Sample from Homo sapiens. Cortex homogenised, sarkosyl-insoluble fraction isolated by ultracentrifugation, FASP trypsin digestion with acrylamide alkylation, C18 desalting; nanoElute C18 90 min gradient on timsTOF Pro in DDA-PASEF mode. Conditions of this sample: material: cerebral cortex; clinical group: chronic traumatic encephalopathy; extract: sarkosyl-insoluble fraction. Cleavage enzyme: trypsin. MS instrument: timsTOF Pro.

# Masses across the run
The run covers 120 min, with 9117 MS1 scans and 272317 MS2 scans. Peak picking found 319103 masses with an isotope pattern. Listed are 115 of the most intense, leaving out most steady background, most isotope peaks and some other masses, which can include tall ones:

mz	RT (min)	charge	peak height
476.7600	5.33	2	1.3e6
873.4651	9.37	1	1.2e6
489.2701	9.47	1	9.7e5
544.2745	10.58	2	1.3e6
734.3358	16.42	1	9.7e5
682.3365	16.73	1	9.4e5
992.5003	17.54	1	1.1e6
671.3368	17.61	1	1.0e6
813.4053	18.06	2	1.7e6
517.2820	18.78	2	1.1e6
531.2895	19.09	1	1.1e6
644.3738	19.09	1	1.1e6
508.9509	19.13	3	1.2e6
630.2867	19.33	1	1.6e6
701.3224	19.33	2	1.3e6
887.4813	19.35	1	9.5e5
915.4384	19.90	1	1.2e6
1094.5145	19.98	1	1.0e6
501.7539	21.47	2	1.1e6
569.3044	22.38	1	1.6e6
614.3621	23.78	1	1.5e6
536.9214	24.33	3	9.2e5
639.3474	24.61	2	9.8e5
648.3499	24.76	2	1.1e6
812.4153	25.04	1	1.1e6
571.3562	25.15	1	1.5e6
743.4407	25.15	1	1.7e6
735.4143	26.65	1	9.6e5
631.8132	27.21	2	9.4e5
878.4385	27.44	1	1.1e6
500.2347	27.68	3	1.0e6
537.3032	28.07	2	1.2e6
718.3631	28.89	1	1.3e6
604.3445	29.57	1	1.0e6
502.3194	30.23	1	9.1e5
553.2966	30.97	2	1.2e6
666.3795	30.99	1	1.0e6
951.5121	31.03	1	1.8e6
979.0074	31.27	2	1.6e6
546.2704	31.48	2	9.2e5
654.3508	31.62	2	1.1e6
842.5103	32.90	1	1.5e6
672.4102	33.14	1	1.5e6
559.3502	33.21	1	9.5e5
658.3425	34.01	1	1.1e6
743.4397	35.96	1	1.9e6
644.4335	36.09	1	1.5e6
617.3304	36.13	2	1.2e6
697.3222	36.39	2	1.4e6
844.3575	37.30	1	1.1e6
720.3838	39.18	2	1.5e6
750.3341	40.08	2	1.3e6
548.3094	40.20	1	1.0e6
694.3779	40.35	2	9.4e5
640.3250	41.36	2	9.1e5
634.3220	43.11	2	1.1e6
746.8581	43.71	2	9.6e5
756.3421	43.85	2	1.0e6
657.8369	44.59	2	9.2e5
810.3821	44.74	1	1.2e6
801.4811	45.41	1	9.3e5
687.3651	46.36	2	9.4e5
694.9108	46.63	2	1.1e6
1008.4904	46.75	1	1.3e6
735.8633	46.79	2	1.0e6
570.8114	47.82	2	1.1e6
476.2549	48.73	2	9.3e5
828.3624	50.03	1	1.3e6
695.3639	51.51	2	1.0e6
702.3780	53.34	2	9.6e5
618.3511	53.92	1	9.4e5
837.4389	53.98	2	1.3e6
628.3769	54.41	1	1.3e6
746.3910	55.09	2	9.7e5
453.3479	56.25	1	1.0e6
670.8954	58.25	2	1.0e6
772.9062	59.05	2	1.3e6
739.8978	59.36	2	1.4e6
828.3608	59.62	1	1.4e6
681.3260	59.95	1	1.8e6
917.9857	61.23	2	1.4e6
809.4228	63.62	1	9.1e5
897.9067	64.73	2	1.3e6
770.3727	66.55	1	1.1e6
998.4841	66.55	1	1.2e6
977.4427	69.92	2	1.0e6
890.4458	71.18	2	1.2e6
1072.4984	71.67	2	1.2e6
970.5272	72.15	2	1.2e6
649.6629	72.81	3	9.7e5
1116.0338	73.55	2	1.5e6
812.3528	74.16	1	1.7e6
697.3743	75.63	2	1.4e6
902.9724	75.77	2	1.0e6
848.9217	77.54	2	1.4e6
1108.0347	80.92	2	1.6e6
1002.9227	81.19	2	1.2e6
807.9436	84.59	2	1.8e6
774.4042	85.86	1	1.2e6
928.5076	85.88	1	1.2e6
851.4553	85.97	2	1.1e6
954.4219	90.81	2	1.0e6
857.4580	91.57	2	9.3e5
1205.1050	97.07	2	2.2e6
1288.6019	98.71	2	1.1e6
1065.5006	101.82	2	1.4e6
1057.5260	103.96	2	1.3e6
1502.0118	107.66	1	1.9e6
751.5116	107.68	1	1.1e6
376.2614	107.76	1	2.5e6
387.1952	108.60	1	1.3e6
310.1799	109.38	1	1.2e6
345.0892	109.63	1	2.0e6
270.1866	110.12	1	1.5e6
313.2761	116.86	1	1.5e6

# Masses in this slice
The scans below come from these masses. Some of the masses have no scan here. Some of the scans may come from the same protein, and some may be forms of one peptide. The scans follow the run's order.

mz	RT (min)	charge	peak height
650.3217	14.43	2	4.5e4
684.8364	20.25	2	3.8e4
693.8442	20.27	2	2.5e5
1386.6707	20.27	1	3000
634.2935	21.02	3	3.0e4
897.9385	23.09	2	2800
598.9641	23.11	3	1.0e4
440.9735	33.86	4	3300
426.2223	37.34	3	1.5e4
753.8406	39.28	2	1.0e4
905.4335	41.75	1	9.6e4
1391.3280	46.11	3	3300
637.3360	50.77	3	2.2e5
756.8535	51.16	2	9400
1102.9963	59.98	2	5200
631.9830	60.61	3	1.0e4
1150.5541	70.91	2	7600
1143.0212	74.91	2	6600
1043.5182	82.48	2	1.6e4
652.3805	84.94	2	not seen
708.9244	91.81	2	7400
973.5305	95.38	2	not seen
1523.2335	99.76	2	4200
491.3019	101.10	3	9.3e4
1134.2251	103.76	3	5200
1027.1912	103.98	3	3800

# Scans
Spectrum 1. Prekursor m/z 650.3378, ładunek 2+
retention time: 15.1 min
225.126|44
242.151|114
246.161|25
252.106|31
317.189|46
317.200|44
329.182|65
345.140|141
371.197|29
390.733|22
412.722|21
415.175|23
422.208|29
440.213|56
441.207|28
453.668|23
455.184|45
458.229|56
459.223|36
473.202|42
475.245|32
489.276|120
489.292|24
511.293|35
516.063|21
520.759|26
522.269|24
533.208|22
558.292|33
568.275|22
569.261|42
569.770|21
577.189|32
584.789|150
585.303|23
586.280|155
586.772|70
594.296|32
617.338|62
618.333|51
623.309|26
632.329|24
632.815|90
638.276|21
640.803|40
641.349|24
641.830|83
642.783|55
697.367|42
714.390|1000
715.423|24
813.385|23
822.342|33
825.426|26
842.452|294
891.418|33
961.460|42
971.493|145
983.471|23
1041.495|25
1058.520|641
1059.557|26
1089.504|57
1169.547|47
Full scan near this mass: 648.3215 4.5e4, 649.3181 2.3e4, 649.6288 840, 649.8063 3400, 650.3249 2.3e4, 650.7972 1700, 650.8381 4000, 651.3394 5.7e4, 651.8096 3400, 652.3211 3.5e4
Matched peaks: 246.161 -> y2 +AR | 317.189 -> y3 +A | 489.276 -> y5 +TA | 617.338 -> y6 +Q | 714.390 -> y7 +P | 842.452 -> y8 +Q | 971.493 -> y9 +E | 1058.520 -> y10 +S | 242.151 -> b2 +LQ | 329.182 -> b3 +S | 458.229 -> b4 +E | 586.280 -> b5 +Q | 983.471 -> b9 | 371.197 -> y4-NH3 | 697.367 -> y7-NH3 | 825.426 -> y8-NH3 | 412.722 -> y8-H2O²⁺ | 1041.495 -> y10-NH3 | 520.759 -> y10-H2O²⁺ | 1169.547 -> y11-NH3 | 584.789 -> y11-H2O²⁺ | 225.126 -> b2-NH3 | 440.213 -> b4-H2O | 568.275 -> b5-H2O | 569.261 -> b5-NH3 | 558.292 -> a5 | 641.830 -> precursor-NH3²⁺ | 345.140 -> internal-QSE | 473.202 -> internal-QSEQ
Potential peptides:
1. LQSEQPQTAAAR, confident

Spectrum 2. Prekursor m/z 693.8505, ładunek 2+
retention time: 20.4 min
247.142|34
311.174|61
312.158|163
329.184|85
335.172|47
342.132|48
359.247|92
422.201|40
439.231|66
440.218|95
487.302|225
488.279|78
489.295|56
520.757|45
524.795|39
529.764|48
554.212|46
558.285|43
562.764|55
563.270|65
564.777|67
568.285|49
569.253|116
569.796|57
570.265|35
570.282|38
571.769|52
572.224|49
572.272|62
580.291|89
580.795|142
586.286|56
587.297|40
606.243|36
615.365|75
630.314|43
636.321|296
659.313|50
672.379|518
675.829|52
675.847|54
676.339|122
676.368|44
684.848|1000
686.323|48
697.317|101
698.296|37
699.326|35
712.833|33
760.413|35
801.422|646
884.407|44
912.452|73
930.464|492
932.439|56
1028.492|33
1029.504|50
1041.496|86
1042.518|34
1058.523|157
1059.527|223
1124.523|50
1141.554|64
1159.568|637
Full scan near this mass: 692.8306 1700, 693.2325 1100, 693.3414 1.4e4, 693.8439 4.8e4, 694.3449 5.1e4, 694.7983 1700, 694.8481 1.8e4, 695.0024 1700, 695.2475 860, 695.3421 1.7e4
Matched peaks: 487.302 -> y4 | 615.365 -> y5 +Q | 672.379 -> y6 +G | 801.422 -> y7 +E | 930.464 -> y8 +E | 1058.523 -> y9 +Q | 529.764 -> y9²⁺ | 1159.568 -> y10 +T | 580.291 -> y10²⁺ | 329.184 -> b3 +QVT | 586.286 -> b5 +QE | 1141.554 -> b10 | 912.452 -> y8-H2O | 1041.496 -> y9-NH3 | 520.757 -> y9-H2O²⁺ | 571.769 -> y10-NH3²⁺ | 311.174 -> b3-H2O | 312.158 -> b3-NH3 | 439.231 -> b4-H2O | 440.218 -> b4-NH3 | 569.253 -> b5-NH3 | 697.317 -> b6-H2O | 698.296 -> b6-NH3 | 1124.523 -> b10-NH3 | 684.848 -> precursor-H2O²⁺ | 572.272 -> y10-NH3²⁺ iso1
Potential peptides:
1. QVTQEEGQQLAR, confident

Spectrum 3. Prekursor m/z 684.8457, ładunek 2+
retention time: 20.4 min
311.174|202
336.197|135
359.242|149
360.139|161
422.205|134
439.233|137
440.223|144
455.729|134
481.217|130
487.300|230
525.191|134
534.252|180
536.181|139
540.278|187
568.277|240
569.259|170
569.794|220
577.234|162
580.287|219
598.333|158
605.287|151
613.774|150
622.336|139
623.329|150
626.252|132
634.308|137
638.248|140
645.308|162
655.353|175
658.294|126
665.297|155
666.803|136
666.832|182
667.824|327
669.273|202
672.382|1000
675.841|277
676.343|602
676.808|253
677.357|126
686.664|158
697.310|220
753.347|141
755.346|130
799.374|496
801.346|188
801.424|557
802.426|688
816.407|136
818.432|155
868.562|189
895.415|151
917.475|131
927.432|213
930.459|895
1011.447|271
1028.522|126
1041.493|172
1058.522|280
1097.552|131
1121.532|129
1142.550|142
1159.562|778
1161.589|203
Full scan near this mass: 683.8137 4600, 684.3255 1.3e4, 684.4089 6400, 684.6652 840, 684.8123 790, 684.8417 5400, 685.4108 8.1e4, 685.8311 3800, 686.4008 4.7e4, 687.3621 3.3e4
Matched peaks: no ion series assigned
Potential peptides: not identified

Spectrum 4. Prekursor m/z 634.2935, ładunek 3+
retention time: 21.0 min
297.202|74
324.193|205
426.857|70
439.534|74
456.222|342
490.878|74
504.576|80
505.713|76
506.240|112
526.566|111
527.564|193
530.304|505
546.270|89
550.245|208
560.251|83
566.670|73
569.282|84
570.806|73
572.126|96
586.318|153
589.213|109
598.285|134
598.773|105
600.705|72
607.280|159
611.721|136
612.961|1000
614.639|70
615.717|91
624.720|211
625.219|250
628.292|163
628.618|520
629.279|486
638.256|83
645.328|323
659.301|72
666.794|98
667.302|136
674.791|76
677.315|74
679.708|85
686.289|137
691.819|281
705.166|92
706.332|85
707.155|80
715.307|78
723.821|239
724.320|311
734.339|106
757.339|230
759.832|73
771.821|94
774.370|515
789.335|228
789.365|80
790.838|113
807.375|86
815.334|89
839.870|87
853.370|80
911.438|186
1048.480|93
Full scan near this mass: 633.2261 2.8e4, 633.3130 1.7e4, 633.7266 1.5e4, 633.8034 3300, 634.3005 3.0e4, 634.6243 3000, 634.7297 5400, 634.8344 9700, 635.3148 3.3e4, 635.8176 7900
Matched peaks: 530.304 -> y4 | 645.328 -> y5 +D | 774.370 -> y6 +E | 911.438 -> y7 +H | 456.222 -> y7²⁺ | 1048.480 -> y8 +H | 666.794 -> y10²⁺ +HM[Oxidation] | 723.821 -> y11²⁺ +N | 789.335 -> y12²⁺ +M | 324.193 -> b3 +[Gln->pyro-Glu]-QLV | 569.282 -> b5 +MN | 706.332 -> b6 +H | 853.370 -> b7 +M[Oxidation] | 686.289 -> b11²⁺ | 757.339 -> y6-NH3 | 691.819 -> y11-CH4SO²⁺ | 715.307 -> y11-NH3²⁺ | 612.961 -> precursor-CH4SO³⁺ | 628.292 -> precursor-H2O³⁺ | 628.618 -> precursor-NH3³⁺ | 724.320 -> y11²⁺ iso1
Potential peptides:
1. [Gln->pyro-Glu]-QLVMNHM[Oxidation]HHEDQQVR, confident

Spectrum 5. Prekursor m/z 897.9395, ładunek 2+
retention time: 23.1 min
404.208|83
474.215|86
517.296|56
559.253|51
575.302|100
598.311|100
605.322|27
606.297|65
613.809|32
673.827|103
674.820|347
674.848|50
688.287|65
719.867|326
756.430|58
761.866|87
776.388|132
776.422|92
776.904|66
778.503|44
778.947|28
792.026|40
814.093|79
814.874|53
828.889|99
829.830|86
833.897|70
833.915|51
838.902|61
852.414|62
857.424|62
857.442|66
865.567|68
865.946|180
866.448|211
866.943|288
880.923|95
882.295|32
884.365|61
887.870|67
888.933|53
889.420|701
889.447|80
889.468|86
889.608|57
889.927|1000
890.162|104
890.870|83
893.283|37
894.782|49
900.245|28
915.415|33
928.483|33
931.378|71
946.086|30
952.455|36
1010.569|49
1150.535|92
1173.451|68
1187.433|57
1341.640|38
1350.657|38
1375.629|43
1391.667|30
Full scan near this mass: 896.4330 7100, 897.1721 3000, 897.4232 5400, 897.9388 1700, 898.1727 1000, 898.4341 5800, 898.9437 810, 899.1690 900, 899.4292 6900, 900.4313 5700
Matched peaks: 404.208 -> y3 +QEK | 517.296 -> y4 +I | 613.809 -> y10²⁺ | 1341.640 -> y11 +D | 719.867 -> y12²⁺ +P | 776.388 -> y13²⁺ +L | 833.915 -> y14²⁺ +D | 915.415 -> b8 | 1391.667 -> b12 | 888.933 -> precursor-H2O²⁺ | 889.420 -> precursor-NH3²⁺ | 559.253 -> internal-PDAM[Oxidation]K
Potential peptides:
1. QDLPDAM[Oxidation]KPHEIQEK, confident

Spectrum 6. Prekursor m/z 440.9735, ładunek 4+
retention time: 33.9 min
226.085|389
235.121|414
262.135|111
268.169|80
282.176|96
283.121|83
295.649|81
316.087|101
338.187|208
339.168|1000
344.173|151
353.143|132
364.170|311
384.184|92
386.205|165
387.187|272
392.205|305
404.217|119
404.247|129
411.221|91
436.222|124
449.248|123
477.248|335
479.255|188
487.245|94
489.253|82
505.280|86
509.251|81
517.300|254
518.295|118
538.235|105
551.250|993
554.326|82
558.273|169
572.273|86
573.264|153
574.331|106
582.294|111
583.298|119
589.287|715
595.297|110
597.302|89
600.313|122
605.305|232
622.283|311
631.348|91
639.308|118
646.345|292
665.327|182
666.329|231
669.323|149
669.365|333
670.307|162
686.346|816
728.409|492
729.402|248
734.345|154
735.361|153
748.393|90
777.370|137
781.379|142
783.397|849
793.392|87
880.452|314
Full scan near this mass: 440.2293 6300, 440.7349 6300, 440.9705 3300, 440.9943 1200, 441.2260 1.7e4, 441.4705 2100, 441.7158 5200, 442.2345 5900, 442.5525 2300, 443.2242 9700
Matched peaks: 404.217 -> y3 +QEK | 517.300 -> y4 +I | 646.345 -> y5 +E | 783.397 -> y6 +H | 392.205 -> y6²⁺ | 880.452 -> y7 +P | 226.085 -> b2 +QD[Dehydrated] | 339.168 -> b3 +L | 436.222 -> b4 +P | 551.250 -> b5 +D | 622.283 -> b6 +A | 558.273 -> b10²⁺ | 386.205 -> y3-H2O | 387.187 -> y3-NH3 | 597.302 -> y10-NH3²⁺ | 235.121 -> internal-PH | 477.248 -> internal-PHEI | 605.305 -> internal-PHEIQ
Potential peptides:
1. QD[Dehydrated]LPDAMKPHEIQEK, tentative
2. QDLPD[Dehydrated]AMKPHEIQEK, doubtful
These differ only in where the modification sits.

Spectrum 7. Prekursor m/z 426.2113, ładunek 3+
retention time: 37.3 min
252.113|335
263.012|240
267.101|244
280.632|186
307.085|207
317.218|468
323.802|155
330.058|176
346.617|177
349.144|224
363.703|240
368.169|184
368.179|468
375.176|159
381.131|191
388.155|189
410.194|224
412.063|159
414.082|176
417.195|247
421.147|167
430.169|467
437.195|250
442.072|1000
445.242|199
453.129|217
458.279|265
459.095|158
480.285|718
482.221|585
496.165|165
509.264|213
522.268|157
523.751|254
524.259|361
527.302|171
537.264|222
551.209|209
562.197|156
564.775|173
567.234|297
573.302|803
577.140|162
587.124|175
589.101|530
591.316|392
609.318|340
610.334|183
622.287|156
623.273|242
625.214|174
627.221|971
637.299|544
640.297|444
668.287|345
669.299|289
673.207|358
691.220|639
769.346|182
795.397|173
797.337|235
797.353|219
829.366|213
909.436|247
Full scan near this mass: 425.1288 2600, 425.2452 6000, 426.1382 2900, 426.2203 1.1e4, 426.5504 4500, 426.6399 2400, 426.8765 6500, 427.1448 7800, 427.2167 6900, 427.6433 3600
Matched peaks: 317.218 -> y3 +LGK | 480.285 -> y4 +Y | 609.318 -> y5 +E | 795.397 -> y6 +W | 909.436 -> y7 +N | 523.751 -> y8²⁺ +H | 573.302 -> y9²⁺ +V | 368.179 -> b3 +MVH | 482.221 -> b4 +N | 668.287 -> b5 +W | 797.337 -> b6 +E | 591.316 -> y5-H2O | 564.775 -> y9-NH3²⁺ | 640.297 -> a5 | 769.346 -> a6 | 430.169 -> internal-NWE
Potential peptides:
1. MVHNWEYLGK, confident

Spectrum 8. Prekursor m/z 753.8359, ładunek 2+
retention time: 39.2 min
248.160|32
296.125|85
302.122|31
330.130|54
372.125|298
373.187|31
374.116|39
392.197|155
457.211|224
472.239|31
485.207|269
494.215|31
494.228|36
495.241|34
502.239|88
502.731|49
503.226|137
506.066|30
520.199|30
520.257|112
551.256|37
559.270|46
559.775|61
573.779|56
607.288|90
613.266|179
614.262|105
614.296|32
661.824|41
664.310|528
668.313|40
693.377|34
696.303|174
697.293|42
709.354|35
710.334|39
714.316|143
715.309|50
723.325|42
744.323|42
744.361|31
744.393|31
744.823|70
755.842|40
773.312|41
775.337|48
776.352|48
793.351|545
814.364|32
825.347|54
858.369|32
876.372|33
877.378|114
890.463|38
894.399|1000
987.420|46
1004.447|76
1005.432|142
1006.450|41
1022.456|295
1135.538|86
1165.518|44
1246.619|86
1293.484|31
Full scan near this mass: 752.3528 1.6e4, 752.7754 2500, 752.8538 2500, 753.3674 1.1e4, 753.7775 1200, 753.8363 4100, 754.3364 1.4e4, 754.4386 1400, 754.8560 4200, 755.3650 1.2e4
Matched peaks: 392.197 -> y3 +C[Propionamide]AK | 520.257 -> y4 +Q | 607.288 -> y5 +S | 664.310 -> y6 +G | 793.351 -> y7 +E | 894.399 -> y8 +T | 1022.456 -> y9 +Q | 1135.538 -> y10 +L | 372.125 -> b3 +[Gln->pyro-Glu]-QEM | 485.207 -> b4 +L | 613.266 -> b5 +Q | 714.316 -> b6 +T | 503.226 -> y4-NH3 | 775.337 -> y7-H2O | 877.378 -> y8-NH3 | 1004.447 -> y9-H2O | 1005.432 -> y9-NH3 | 502.731 -> y9-H2O²⁺ | 559.270 -> y10-H2O²⁺ | 696.303 -> b6-H2O | 697.293 -> b6-NH3 | 825.347 -> b7-H2O | 457.211 -> a4 | 744.823 -> precursor-H2O²⁺ | 472.239 -> internal-LQTE | 559.775 -> y10-H2O²⁺ iso1
Potential peptides:
1. [Gln->pyro-Glu]-QEMLQTEGSQC[Propionamide]AK, confident

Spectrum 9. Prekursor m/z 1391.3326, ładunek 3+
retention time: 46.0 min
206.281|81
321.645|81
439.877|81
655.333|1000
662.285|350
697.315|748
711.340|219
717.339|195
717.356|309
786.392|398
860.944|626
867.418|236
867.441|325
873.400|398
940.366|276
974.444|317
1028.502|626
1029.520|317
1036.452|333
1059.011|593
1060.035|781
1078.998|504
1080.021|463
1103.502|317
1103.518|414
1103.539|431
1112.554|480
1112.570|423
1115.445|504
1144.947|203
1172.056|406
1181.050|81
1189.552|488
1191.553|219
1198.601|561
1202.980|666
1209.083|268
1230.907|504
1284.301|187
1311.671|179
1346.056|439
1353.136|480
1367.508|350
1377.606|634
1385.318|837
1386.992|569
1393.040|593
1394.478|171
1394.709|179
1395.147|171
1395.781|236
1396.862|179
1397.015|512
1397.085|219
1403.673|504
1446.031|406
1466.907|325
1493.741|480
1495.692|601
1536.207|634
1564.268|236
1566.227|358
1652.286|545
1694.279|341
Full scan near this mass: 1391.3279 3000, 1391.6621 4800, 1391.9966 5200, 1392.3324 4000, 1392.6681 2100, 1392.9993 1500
Matched peaks: no ion series assigned
Potential peptides: unknown

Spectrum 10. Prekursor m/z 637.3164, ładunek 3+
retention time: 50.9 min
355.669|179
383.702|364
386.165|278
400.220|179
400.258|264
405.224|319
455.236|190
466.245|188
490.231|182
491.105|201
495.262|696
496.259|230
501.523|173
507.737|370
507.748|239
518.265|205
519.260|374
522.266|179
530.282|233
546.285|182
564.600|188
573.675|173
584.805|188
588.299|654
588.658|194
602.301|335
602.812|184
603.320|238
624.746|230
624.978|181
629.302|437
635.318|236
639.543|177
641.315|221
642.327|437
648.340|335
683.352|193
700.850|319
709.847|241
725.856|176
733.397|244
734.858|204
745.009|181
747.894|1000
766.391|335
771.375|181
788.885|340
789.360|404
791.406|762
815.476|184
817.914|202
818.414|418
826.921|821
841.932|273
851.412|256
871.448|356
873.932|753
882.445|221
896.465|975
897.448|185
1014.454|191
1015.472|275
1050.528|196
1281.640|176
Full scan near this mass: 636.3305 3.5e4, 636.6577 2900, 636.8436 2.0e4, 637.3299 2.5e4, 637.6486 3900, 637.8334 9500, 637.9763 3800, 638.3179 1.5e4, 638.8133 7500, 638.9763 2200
Matched peaks: 495.262 -> y5 | 642.327 -> y6 +F | 789.360 -> y7 +M[Oxidation] | 1014.454 -> y9 +PQ | 507.737 -> y9²⁺ | 1281.640 -> y12 +PVA | 641.315 -> y12²⁺ | 709.847 -> y13²⁺ +H | 788.885 -> y15²⁺ +SA | 873.932 -> y17²⁺ +GL | 629.302 -> b6 | 896.465 -> b9 +PVA | 841.932 -> y17-CH4SO²⁺ | 405.224 -> internal-AHPV
Potential peptides:
1. YGLSAHPVAPQM[Oxidation]FGYAGK, fairly confident

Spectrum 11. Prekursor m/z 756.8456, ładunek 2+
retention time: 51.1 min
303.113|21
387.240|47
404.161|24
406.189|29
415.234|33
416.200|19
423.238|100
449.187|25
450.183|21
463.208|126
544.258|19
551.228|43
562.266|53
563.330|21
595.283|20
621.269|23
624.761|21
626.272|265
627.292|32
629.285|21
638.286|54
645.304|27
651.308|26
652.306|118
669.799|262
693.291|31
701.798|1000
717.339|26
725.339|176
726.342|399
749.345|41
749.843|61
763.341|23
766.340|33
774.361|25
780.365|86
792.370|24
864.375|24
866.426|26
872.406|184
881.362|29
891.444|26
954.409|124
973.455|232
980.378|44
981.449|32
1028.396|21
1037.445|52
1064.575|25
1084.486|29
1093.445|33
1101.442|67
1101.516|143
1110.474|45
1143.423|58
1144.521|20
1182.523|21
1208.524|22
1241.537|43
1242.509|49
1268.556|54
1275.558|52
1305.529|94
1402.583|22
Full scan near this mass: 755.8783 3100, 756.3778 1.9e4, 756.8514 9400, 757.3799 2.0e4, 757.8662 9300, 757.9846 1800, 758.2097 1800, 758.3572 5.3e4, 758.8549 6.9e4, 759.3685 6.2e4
Matched peaks: 563.330 -> y4 | 866.426 -> y6 +C[Propionamide]E | 981.449 -> y7 +D | 1110.474 -> y8 +E | 1268.556 -> y10 +SA | 1093.445 -> y8-NH3 | 626.272 -> y10-NH3²⁺
Potential peptides:
1. MISAEDC[Propionamide]EFIQR, leaning
2. GLVVDM[Oxidation]DGFEEER as its M+1 isotope, doubtful
The fragments do not clearly separate these candidates.

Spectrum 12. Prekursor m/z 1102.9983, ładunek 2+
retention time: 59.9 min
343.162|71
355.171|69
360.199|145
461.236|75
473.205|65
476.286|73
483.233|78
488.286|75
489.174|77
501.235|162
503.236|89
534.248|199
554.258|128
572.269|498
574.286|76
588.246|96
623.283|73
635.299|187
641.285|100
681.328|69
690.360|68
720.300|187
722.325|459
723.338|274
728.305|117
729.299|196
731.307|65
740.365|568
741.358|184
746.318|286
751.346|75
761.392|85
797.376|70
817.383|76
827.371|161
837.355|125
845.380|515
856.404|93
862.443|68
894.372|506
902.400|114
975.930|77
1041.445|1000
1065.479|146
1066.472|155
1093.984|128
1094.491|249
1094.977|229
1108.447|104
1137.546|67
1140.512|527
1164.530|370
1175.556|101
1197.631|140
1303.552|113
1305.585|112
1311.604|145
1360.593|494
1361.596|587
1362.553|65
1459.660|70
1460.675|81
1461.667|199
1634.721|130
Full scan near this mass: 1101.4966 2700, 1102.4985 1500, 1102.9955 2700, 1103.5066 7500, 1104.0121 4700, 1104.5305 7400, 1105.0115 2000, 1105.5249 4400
Matched peaks: 360.199 -> y3 +GQR | 534.248 -> y4 +C[Propionamide] | 635.299 -> y5 +T | 722.325 -> y6 +S | 837.355 -> y7 +D | 894.372 -> y8 +G | 1041.445 -> y9 +F | 1140.512 -> y10 +V | 1303.552 -> y11 +Y | 1360.593 -> y12 +G | 1459.660 -> y13 +V | 501.235 -> b5 | 572.269 -> b6 +A | 746.318 -> b7 +C[Propionamide] | 845.380 -> b8 +V | 902.400 -> b9 +G | 1065.479 -> b10 +Y | 1164.530 -> b11 +V | 1311.604 -> b12 +F | 554.258 -> b6-H2O | 728.305 -> b7-H2O | 729.299 -> b7-NH3 | 827.371 -> b8-H2O | 817.383 -> a8 | 1093.984 -> precursor-H2O²⁺ | 1094.491 -> precursor-NH3²⁺ | 343.162 -> internal-VDQ | 489.174 -> internal-DQAC[Propionamide] | 1361.596 -> y12 iso1 | 1460.675 -> y13 iso1
Potential peptides:
1. SAVDQAC[Propionamide]VGYVFGDSTC[Propionamide]GQR, confident

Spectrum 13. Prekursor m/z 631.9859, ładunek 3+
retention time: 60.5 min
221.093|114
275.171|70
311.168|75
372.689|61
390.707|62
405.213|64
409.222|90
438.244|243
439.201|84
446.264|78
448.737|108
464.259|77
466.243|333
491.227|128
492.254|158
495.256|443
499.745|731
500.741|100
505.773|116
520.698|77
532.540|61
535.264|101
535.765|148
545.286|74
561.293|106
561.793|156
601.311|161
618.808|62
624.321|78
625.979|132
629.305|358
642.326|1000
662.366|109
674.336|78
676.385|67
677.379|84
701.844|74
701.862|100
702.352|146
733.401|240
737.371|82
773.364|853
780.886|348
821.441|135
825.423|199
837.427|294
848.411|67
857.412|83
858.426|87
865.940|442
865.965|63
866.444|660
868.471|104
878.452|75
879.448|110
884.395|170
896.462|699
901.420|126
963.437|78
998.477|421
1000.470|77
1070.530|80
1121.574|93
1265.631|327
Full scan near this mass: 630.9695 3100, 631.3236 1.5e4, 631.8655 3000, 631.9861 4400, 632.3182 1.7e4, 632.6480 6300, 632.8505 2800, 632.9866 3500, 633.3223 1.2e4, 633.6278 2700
Compared with scan 10, the neutral mass is about 15.99 Da lighter. Shared peaks include scan 10's b6, b9, y5 and y6. Moved by the same mass, divided by the ion's charge: that scan's y7 to 773.364, y9 to 998.477, y9²⁺ to 499.745, y12 to 1265.631, y13²⁺ to 701.844.
Matched peaks: 275.171 -> y3 +AGK | 495.256 -> y5 +GY | 642.326 -> y6 +F | 773.364 -> y7 +M | 901.420 -> y8 +Q | 998.477 -> y9 +P | 499.745 -> y9²⁺ | 535.264 -> y10²⁺ +A | 1265.631 -> y12 +PV | 701.844 -> y13²⁺ +H | 737.371 -> y14²⁺ +A | 780.886 -> y15²⁺ +S | 837.427 -> y16²⁺ +L | 865.940 -> y17²⁺ +G | 221.093 -> b2 +YG | 629.305 -> b6 | 825.423 -> b8 +PV | 896.462 -> b9 +A | 448.737 -> b9²⁺ | 1121.574 -> b11 +PQ | 561.293 -> b11²⁺ | 884.395 -> y8-NH3 | 491.227 -> y9-NH3²⁺ | 857.412 -> y17-NH3²⁺ | 878.452 -> b9-H2O | 601.311 -> a6 | 868.471 -> a9 | 625.979 -> precursor-H2O³⁺ | 409.222 -> internal-LSAH | 439.201 -> internal-FGYA | 624.321 -> internal-PVAPQM | 866.444 -> y17²⁺ iso1
Potential peptides:
1. YGLSAHPVAPQMFGYAGK, confident

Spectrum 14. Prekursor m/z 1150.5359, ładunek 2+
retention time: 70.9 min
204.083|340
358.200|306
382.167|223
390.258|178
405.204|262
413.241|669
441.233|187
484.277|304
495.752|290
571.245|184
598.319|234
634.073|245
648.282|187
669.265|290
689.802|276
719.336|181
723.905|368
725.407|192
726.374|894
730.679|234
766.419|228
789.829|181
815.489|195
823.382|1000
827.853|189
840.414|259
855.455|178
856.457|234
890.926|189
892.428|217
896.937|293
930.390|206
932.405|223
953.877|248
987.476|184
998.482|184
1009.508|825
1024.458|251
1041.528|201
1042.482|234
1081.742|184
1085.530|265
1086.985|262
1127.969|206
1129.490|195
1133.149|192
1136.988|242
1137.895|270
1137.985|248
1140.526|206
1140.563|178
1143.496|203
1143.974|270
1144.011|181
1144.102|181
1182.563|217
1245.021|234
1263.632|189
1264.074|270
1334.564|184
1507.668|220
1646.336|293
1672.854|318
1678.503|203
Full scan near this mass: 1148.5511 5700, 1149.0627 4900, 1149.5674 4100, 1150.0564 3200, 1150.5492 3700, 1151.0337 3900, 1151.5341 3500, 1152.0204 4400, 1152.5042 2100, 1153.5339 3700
Matched peaks: 405.204 -> y3 +EEK | 823.382 -> y7 | 413.241 -> b4 | 725.407 -> b7 +LAQ
Potential peptides:
1. AVEILAQEM[Oxidation]M[Oxidation]TDLPSSFEEK, tentative

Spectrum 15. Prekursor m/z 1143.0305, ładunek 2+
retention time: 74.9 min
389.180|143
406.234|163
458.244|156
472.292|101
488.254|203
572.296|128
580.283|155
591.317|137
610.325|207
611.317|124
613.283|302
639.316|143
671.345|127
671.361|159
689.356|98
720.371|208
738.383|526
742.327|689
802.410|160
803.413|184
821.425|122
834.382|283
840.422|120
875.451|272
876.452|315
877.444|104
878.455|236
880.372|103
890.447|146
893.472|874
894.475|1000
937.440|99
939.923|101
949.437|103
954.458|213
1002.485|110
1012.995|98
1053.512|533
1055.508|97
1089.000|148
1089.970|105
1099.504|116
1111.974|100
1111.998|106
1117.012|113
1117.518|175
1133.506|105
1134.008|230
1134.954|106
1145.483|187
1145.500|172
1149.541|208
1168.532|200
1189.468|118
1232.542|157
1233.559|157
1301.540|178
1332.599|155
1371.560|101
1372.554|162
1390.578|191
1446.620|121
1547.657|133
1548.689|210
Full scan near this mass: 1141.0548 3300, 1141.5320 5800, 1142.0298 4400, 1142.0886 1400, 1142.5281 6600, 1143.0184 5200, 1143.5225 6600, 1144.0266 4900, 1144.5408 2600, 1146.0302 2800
Matched peaks: 613.283 -> y5 | 742.327 -> y6 +E | 1053.512 -> y9 +PTI | 1168.532 -> y10 +D | 1446.620 -> y12 +DY | 1547.657 -> y13 +T | 639.316 -> b5 | 738.383 -> b6 +V | 954.458 -> b8 +TD | 1117.518 -> b9 +Y | 1232.542 -> b10 +D | 720.371 -> b6-H2O | 821.425 -> b7-H2O | 937.440 -> b8-NH3 | 1099.504 -> b9-H2O | 611.317 -> a5 | 1134.008 -> precursor-H2O²⁺
Potential peptides:
1. IQSYFVTDYDPTIEDSYTK, tentative
2. LQSYFVTDYDPTIEDSYTK, tentative
The I/L forms fit the peaks equally well.

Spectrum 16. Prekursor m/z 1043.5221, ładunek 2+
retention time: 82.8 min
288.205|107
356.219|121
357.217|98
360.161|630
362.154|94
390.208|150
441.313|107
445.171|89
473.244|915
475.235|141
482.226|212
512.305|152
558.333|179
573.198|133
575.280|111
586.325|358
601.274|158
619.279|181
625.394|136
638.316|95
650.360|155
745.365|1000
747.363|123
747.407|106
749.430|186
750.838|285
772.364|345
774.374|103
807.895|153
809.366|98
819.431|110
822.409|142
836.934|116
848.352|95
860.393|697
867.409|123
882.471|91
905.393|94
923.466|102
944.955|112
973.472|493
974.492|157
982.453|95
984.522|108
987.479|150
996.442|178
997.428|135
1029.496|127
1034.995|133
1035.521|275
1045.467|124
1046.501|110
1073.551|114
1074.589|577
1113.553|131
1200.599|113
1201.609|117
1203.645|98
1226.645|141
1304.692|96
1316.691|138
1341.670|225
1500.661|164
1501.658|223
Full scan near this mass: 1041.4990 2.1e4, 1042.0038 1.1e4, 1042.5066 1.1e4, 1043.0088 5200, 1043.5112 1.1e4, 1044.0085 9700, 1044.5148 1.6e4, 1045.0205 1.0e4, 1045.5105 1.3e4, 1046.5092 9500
Matched peaks: 288.205 -> y2 +LR | 745.365 -> y6 | 860.393 -> y7 +D | 973.472 -> y8 +L | 1200.599 -> y10 +QV | 809.366 -> y13²⁺ +C[Propionamide]QD | 356.219 -> b3 +IEL | 1113.553 -> b9 | 1226.645 -> b10 +L | 1341.670 -> b11 +D | 1034.995 -> precursor-NH3²⁺ | 360.161 -> internal-MDL | 1201.609 -> y10 iso1
Potential peptides:
1. IELLC[Propionamide]QDQVLDPNMDLR, fairly confident
Likely interfering peptide: SISM[Oxidation]TTFTEPEVVFLQSR (2+), giving 390.208 -> y3 | 650.360 -> y5 | 749.430 -> y6 | 1074.589 -> y9

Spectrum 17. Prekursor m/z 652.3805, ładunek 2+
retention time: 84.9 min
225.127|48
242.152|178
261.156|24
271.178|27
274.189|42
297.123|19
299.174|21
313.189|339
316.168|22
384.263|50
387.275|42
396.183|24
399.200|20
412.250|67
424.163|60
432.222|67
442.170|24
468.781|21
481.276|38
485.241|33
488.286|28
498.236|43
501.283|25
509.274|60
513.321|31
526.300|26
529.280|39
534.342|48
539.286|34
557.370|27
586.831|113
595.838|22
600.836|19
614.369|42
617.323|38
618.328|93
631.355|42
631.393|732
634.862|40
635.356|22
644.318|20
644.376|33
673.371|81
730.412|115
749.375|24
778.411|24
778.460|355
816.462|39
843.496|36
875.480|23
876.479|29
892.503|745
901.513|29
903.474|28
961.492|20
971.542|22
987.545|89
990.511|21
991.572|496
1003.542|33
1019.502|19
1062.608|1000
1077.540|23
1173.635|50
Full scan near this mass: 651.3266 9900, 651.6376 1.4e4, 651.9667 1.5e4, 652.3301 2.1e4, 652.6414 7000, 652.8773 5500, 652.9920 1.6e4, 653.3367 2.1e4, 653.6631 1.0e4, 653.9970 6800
Matched peaks: 274.189 -> y2 +VR | 387.275 -> y3 +L | 534.342 -> y4 +F | 631.393 -> y5 +P | 778.460 -> y6 +F | 892.503 -> y7 +N | 991.572 -> y8 +V | 1062.608 -> y9 +A | 595.838 -> y10²⁺ +Q | 242.152 -> b2 +LQ | 313.189 -> b3 +A | 412.250 -> b4 +V | 526.300 -> b5 +N | 673.371 -> b6 +F | 614.369 -> y5-NH3 | 875.480 -> y7-NH3 | 1173.635 -> y10-NH3 | 225.127 -> b2-NH3 | 509.274 -> b5-NH3 | 384.263 -> a4 | 299.174 -> internal-QAV | 432.222 -> internal-AVNF
Potential peptides:
1. LQAVNFPFLVR, confident

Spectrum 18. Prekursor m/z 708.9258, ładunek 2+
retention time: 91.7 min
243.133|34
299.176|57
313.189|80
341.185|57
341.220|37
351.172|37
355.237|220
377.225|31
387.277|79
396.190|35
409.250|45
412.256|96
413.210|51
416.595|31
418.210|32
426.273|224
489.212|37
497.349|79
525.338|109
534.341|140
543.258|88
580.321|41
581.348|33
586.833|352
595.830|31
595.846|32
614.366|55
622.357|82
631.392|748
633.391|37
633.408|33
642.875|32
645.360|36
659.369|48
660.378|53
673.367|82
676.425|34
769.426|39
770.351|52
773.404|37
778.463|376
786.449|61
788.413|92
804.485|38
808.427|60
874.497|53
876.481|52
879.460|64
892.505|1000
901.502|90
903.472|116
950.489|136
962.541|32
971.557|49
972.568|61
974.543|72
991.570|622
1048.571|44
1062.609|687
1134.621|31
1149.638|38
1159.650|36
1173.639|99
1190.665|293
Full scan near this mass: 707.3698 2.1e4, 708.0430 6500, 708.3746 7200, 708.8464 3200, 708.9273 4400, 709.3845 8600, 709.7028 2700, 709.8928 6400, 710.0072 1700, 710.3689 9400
Against scan 17, the neutral mass is about 113.09 Da heavier. The peaks in common include scan 17's y3, y4, y5, y6, y7, y8, y9 and y10²⁺. Moved by the same mass: that scan's b2 to 355.237 (b3 here), b3 to 426.273 (b4 here), b4 to 525.338 (b5 here), b6 to 786.449 (b7 here).
Matched peaks: 387.277 -> y3 +LVR | 534.341 -> y4 +F | 631.392 -> y5 +P | 778.463 -> y6 +F | 892.505 -> y7 +N | 991.570 -> y8 +V | 1062.609 -> y9 +A | 1190.665 -> y10 +Q | 595.830 -> y10²⁺ | 355.237 -> b3 +ILQ | 426.273 -> b4 +A | 525.338 -> b5 +V | 786.449 -> b7 +NF | 614.366 -> y5-NH3 | 974.543 -> y8-NH3 | 1173.639 -> y10-NH3 | 409.250 -> b4-NH3 | 622.357 -> b6-NH3 | 769.426 -> b7-NH3 | 313.189 -> internal-LQA | 412.256 -> internal-LQAV
Potential peptides:
1. ILQAVNFPFLVR, confident

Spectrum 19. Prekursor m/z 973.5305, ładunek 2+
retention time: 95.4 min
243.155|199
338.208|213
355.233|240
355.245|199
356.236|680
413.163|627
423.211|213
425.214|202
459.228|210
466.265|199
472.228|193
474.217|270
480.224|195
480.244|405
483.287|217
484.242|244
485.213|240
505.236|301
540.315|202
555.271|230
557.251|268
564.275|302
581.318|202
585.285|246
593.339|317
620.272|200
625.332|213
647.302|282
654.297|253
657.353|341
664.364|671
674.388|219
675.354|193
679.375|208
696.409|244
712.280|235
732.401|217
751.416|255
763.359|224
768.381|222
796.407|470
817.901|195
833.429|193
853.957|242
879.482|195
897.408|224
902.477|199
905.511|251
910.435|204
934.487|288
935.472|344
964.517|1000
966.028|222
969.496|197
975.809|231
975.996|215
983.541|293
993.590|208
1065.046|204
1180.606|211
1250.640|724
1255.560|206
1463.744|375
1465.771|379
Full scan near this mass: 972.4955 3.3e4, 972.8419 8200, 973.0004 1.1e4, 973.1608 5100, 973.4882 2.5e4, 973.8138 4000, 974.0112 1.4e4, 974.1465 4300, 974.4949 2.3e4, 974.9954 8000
Matched peaks: 480.244 -> y4 | 593.339 -> y5 +L | 664.364 -> y6 +A | 1250.640 -> y11 | 675.354 -> y12²⁺ +V | 1463.744 -> y14 +GG | 796.407 -> y15²⁺ +Q | 355.233 -> b3 +QLI | 483.287 -> b4 +Q | 540.315 -> b5 +G | 696.409 -> b7 +GV | 338.208 -> b3-NH3 | 466.265 -> b4-NH3 | 679.375 -> b7-NH3 | 964.517 -> precursor-H2O²⁺
Potential peptides:
1. QLIQGGVAEC[Propionamide]VLALGFEK, fairly confident

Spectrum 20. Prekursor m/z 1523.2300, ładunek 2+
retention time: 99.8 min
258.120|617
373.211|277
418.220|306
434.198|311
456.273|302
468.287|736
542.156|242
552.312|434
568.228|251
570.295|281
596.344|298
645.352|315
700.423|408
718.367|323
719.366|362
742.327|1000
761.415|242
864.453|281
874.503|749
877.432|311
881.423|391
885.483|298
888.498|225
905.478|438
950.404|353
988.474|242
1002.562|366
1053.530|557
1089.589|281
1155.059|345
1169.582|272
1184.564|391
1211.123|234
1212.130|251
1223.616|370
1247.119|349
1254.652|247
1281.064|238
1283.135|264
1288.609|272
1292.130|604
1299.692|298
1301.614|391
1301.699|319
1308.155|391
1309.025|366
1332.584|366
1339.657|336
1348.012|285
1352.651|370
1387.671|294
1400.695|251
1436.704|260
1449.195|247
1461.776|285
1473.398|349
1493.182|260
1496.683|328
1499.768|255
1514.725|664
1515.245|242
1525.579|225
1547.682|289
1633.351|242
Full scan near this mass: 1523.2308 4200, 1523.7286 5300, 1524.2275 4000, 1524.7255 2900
Matched peaks: 742.327 -> y6 | 1053.530 -> y9 +PTI | 1547.682 -> y13 | 1387.671 -> y23²⁺ | 373.211 -> b4 | 761.415 -> b7 +IQF | 874.503 -> b8 +I | 1002.562 -> b9 +Q | 1089.589 -> b10 +S | 468.287 -> b5-H2O | 596.344 -> b6-H2O | 1514.725 -> precursor-NH3²⁺
Potential peptides:
1. SALTIQFIQSYFVTDYDPTIEDSYTK, fairly confident

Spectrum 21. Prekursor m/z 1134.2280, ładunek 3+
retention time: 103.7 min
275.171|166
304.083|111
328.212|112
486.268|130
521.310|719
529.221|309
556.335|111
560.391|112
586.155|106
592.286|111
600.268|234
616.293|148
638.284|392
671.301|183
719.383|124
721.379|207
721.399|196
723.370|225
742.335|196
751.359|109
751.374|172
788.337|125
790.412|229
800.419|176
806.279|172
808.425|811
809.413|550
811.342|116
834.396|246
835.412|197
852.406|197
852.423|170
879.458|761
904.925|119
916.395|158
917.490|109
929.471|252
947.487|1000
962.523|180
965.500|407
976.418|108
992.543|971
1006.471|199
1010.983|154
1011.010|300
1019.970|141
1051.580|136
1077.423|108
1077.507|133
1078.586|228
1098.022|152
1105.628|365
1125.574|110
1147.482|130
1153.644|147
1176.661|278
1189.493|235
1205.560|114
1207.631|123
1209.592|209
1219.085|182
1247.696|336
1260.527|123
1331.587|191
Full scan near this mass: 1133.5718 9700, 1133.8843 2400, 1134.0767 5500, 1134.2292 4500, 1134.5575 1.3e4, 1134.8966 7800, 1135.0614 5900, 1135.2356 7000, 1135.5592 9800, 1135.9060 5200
Matched peaks: 275.171 -> y2 +QK | 521.310 -> y4 +FV | 721.379 -> y6 +EA | 808.425 -> y7 +S | 879.458 -> y8 +A | 992.543 -> y9 +L | 1105.628 -> y10 +I | 1176.661 -> y11 +A | 1247.696 -> y12 +A | 1011.010 -> y20²⁺ | 1098.022 -> y21²⁺ +C[Propionamide] | 638.284 -> b5 | 751.359 -> b6 +L | 852.406 -> b7 +T | 965.500 -> b8 +I | 1078.586 -> b9 +L | 790.412 -> y7-H2O | 1209.592 -> y23-H2O²⁺ | 834.396 -> b7-H2O | 947.487 -> b8-H2O | 723.370 -> a6
Potential peptides:
1. EVFDFLTILQC[Propionamide]C[Propionamide]PTSDGAAAAILASEAFVQK, confident

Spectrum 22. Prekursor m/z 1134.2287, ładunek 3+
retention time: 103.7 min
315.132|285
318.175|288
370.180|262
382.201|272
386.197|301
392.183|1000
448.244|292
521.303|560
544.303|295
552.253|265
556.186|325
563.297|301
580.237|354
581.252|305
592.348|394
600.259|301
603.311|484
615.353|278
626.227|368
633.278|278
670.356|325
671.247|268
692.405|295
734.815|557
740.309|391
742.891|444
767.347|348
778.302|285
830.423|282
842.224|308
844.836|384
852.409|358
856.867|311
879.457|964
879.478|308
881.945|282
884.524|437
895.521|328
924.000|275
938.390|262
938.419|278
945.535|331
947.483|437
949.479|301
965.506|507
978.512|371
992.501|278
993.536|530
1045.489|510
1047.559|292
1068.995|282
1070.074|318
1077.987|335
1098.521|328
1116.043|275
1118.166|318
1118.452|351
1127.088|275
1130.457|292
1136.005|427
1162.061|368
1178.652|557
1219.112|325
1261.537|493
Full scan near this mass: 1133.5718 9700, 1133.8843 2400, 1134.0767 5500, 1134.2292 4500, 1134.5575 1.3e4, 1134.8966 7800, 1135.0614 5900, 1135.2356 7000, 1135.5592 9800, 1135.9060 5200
The same precursor as scan 21 and at about the same time. Recurring here: scan 21's b7, b8, y4 and y8.
Matched peaks: 521.303 -> y4 | 592.348 -> y5 +A | 879.457 -> y8 +ASE | 1162.061 -> y22²⁺ | 852.409 -> b7 | 965.506 -> b8 +I | 544.303 -> y10-H2O²⁺ | 615.353 -> y12-H2O²⁺ | 947.483 -> b8-H2O
Potential peptides:
1. EVFDFLTILQC[Propionamide]C[Propionamide]PTSDGAAAAILASEAFVQK, tentative

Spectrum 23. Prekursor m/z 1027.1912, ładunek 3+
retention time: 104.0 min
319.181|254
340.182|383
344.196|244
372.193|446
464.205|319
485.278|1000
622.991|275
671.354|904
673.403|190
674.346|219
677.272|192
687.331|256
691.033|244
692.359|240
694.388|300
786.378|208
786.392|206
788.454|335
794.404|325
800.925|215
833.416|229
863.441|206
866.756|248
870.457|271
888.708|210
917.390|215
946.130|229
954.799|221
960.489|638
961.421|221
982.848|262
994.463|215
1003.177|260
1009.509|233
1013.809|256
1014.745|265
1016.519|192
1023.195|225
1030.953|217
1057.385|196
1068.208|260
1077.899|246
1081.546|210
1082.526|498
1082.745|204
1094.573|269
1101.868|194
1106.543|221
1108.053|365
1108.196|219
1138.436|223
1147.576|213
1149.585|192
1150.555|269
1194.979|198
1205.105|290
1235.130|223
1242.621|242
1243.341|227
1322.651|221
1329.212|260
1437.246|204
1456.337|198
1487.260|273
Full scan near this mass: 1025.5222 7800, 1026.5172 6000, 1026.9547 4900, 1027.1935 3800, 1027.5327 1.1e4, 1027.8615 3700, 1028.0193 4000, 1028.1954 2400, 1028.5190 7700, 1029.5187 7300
Matched peaks: 692.359 -> y7 | 1094.573 -> y11 | 1322.651 -> y13 +NN | 1147.576 -> y23²⁺ | 1205.105 -> y24²⁺ +D | 372.193 -> b3 +[Gln->pyro-Glu]-QIF | 485.278 -> b4 +L | 671.354 -> b5 +W | 786.378 -> b6 +D | 674.346 -> y7-H2O | 1082.526 -> b9-H2O | 344.196 -> a3
Potential peptides:
1. [Gln->pyro-Glu]-QIFLWDVNTLTALTASNNTVTTSSLSGNK, fairly confident

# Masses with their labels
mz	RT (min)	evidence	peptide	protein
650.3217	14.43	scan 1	LQSEQPQTAAAR	ATP6V1H
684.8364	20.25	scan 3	unassigned	-
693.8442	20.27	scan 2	QVTQEEGQQLAR	RRAS2
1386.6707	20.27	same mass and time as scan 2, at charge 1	QVTQEEGQQLAR	RRAS2
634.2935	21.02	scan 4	[Gln->pyro-Glu]-QLVMNHM[Oxidation]HHEDQQVR	ATP6V1H
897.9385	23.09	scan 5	QDLPDAM[Oxidation]KPHEIQEK	ARF6
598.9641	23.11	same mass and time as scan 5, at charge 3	QDLPDAM[Oxidation]KPHEIQEK	ARF6
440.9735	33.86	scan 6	QD[Dehydrated]LPDAMKPHEIQEK (site uncertain)	ARF6
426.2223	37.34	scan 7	MVHNWEYLGK	ATP6V1H
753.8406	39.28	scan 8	[Gln->pyro-Glu]-QEMLQTEGSQC[Propionamide]AK	ATP6V1H
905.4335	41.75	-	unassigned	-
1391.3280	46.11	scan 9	unassigned	-
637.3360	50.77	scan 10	YGLSAHPVAPQM[Oxidation]FGYAGK	SCP2
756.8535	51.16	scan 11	MISAEDC[Propionamide]EFIQR (uncertain)	ATP6V1H, if the peptide is right
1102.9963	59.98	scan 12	SAVDQAC[Propionamide]VGYVFGDSTC[Propionamide]GQR	SCP2
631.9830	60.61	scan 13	YGLSAHPVAPQMFGYAGK	SCP2
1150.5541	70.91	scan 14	AVEILAQEM[Oxidation]M[Oxidation]TDLPSSFEEK (uncertain)	SCP2, if the peptide is right
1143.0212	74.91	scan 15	IQSYFVTDYDPTIEDSYTK (I or L uncertain)	RRAS2
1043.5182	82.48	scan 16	IELLC[Propionamide]QDQVLDPNMDLR	WDR48
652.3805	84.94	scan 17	LQAVNFPFLVR	PRKACB
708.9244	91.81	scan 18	ILQAVNFPFLVR	PRKACB
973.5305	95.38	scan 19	QLIQGGVAEC[Propionamide]VLALGFEK	SCP2
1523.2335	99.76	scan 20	SALTIQFIQSYFVTDYDPTIEDSYTK	RRAS2
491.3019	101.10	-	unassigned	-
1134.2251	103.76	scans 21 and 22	EVFDFLTILQC[Propionamide]C[Propionamide]PTSDGAAAAILASEAFVQK	SCP2
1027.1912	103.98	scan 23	[Gln->pyro-Glu]-QIFLWDVNTLTALTASNNTVTTSSLSGNK	WDR48

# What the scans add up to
- Scans 1, 4, 7 and 8: 4 peptides of V-type proton ATPase subunit H (ATP6V1H, Q9UI12). These scans cover residues 63-75, 435-449, 460-469 and 471-482 of its 483 residues. Scan 11 may belong here too.
- Scans 2, 15 and 20: 3 peptides of Ras-related protein R-Ras2 (RRAS2, P62070). These scans cover residues 28-53 and 136-147 of its 204 residues.
- Scans 10, 12, 13, 19 and 21: 4 peptides of Sterol carrier protein 2 (SCP2, P22307). These scans cover residues 55-74, 106-123, 151-168 and 214-244 of its 547 residues. Scans 14 and 22 may belong here too.
- Scans 16 and 23: 2 peptides of WD repeat-containing protein 48 (WDR48, Q8TAF3). These scans cover residues 140-168 and 639-655 of its 677 residues.
- Scans 17 and 18: 2 peptides of cAMP-dependent protein kinase catalytic subunit beta (PRKACB, P22694). These scans cover residues 95-106 of its 351 residues.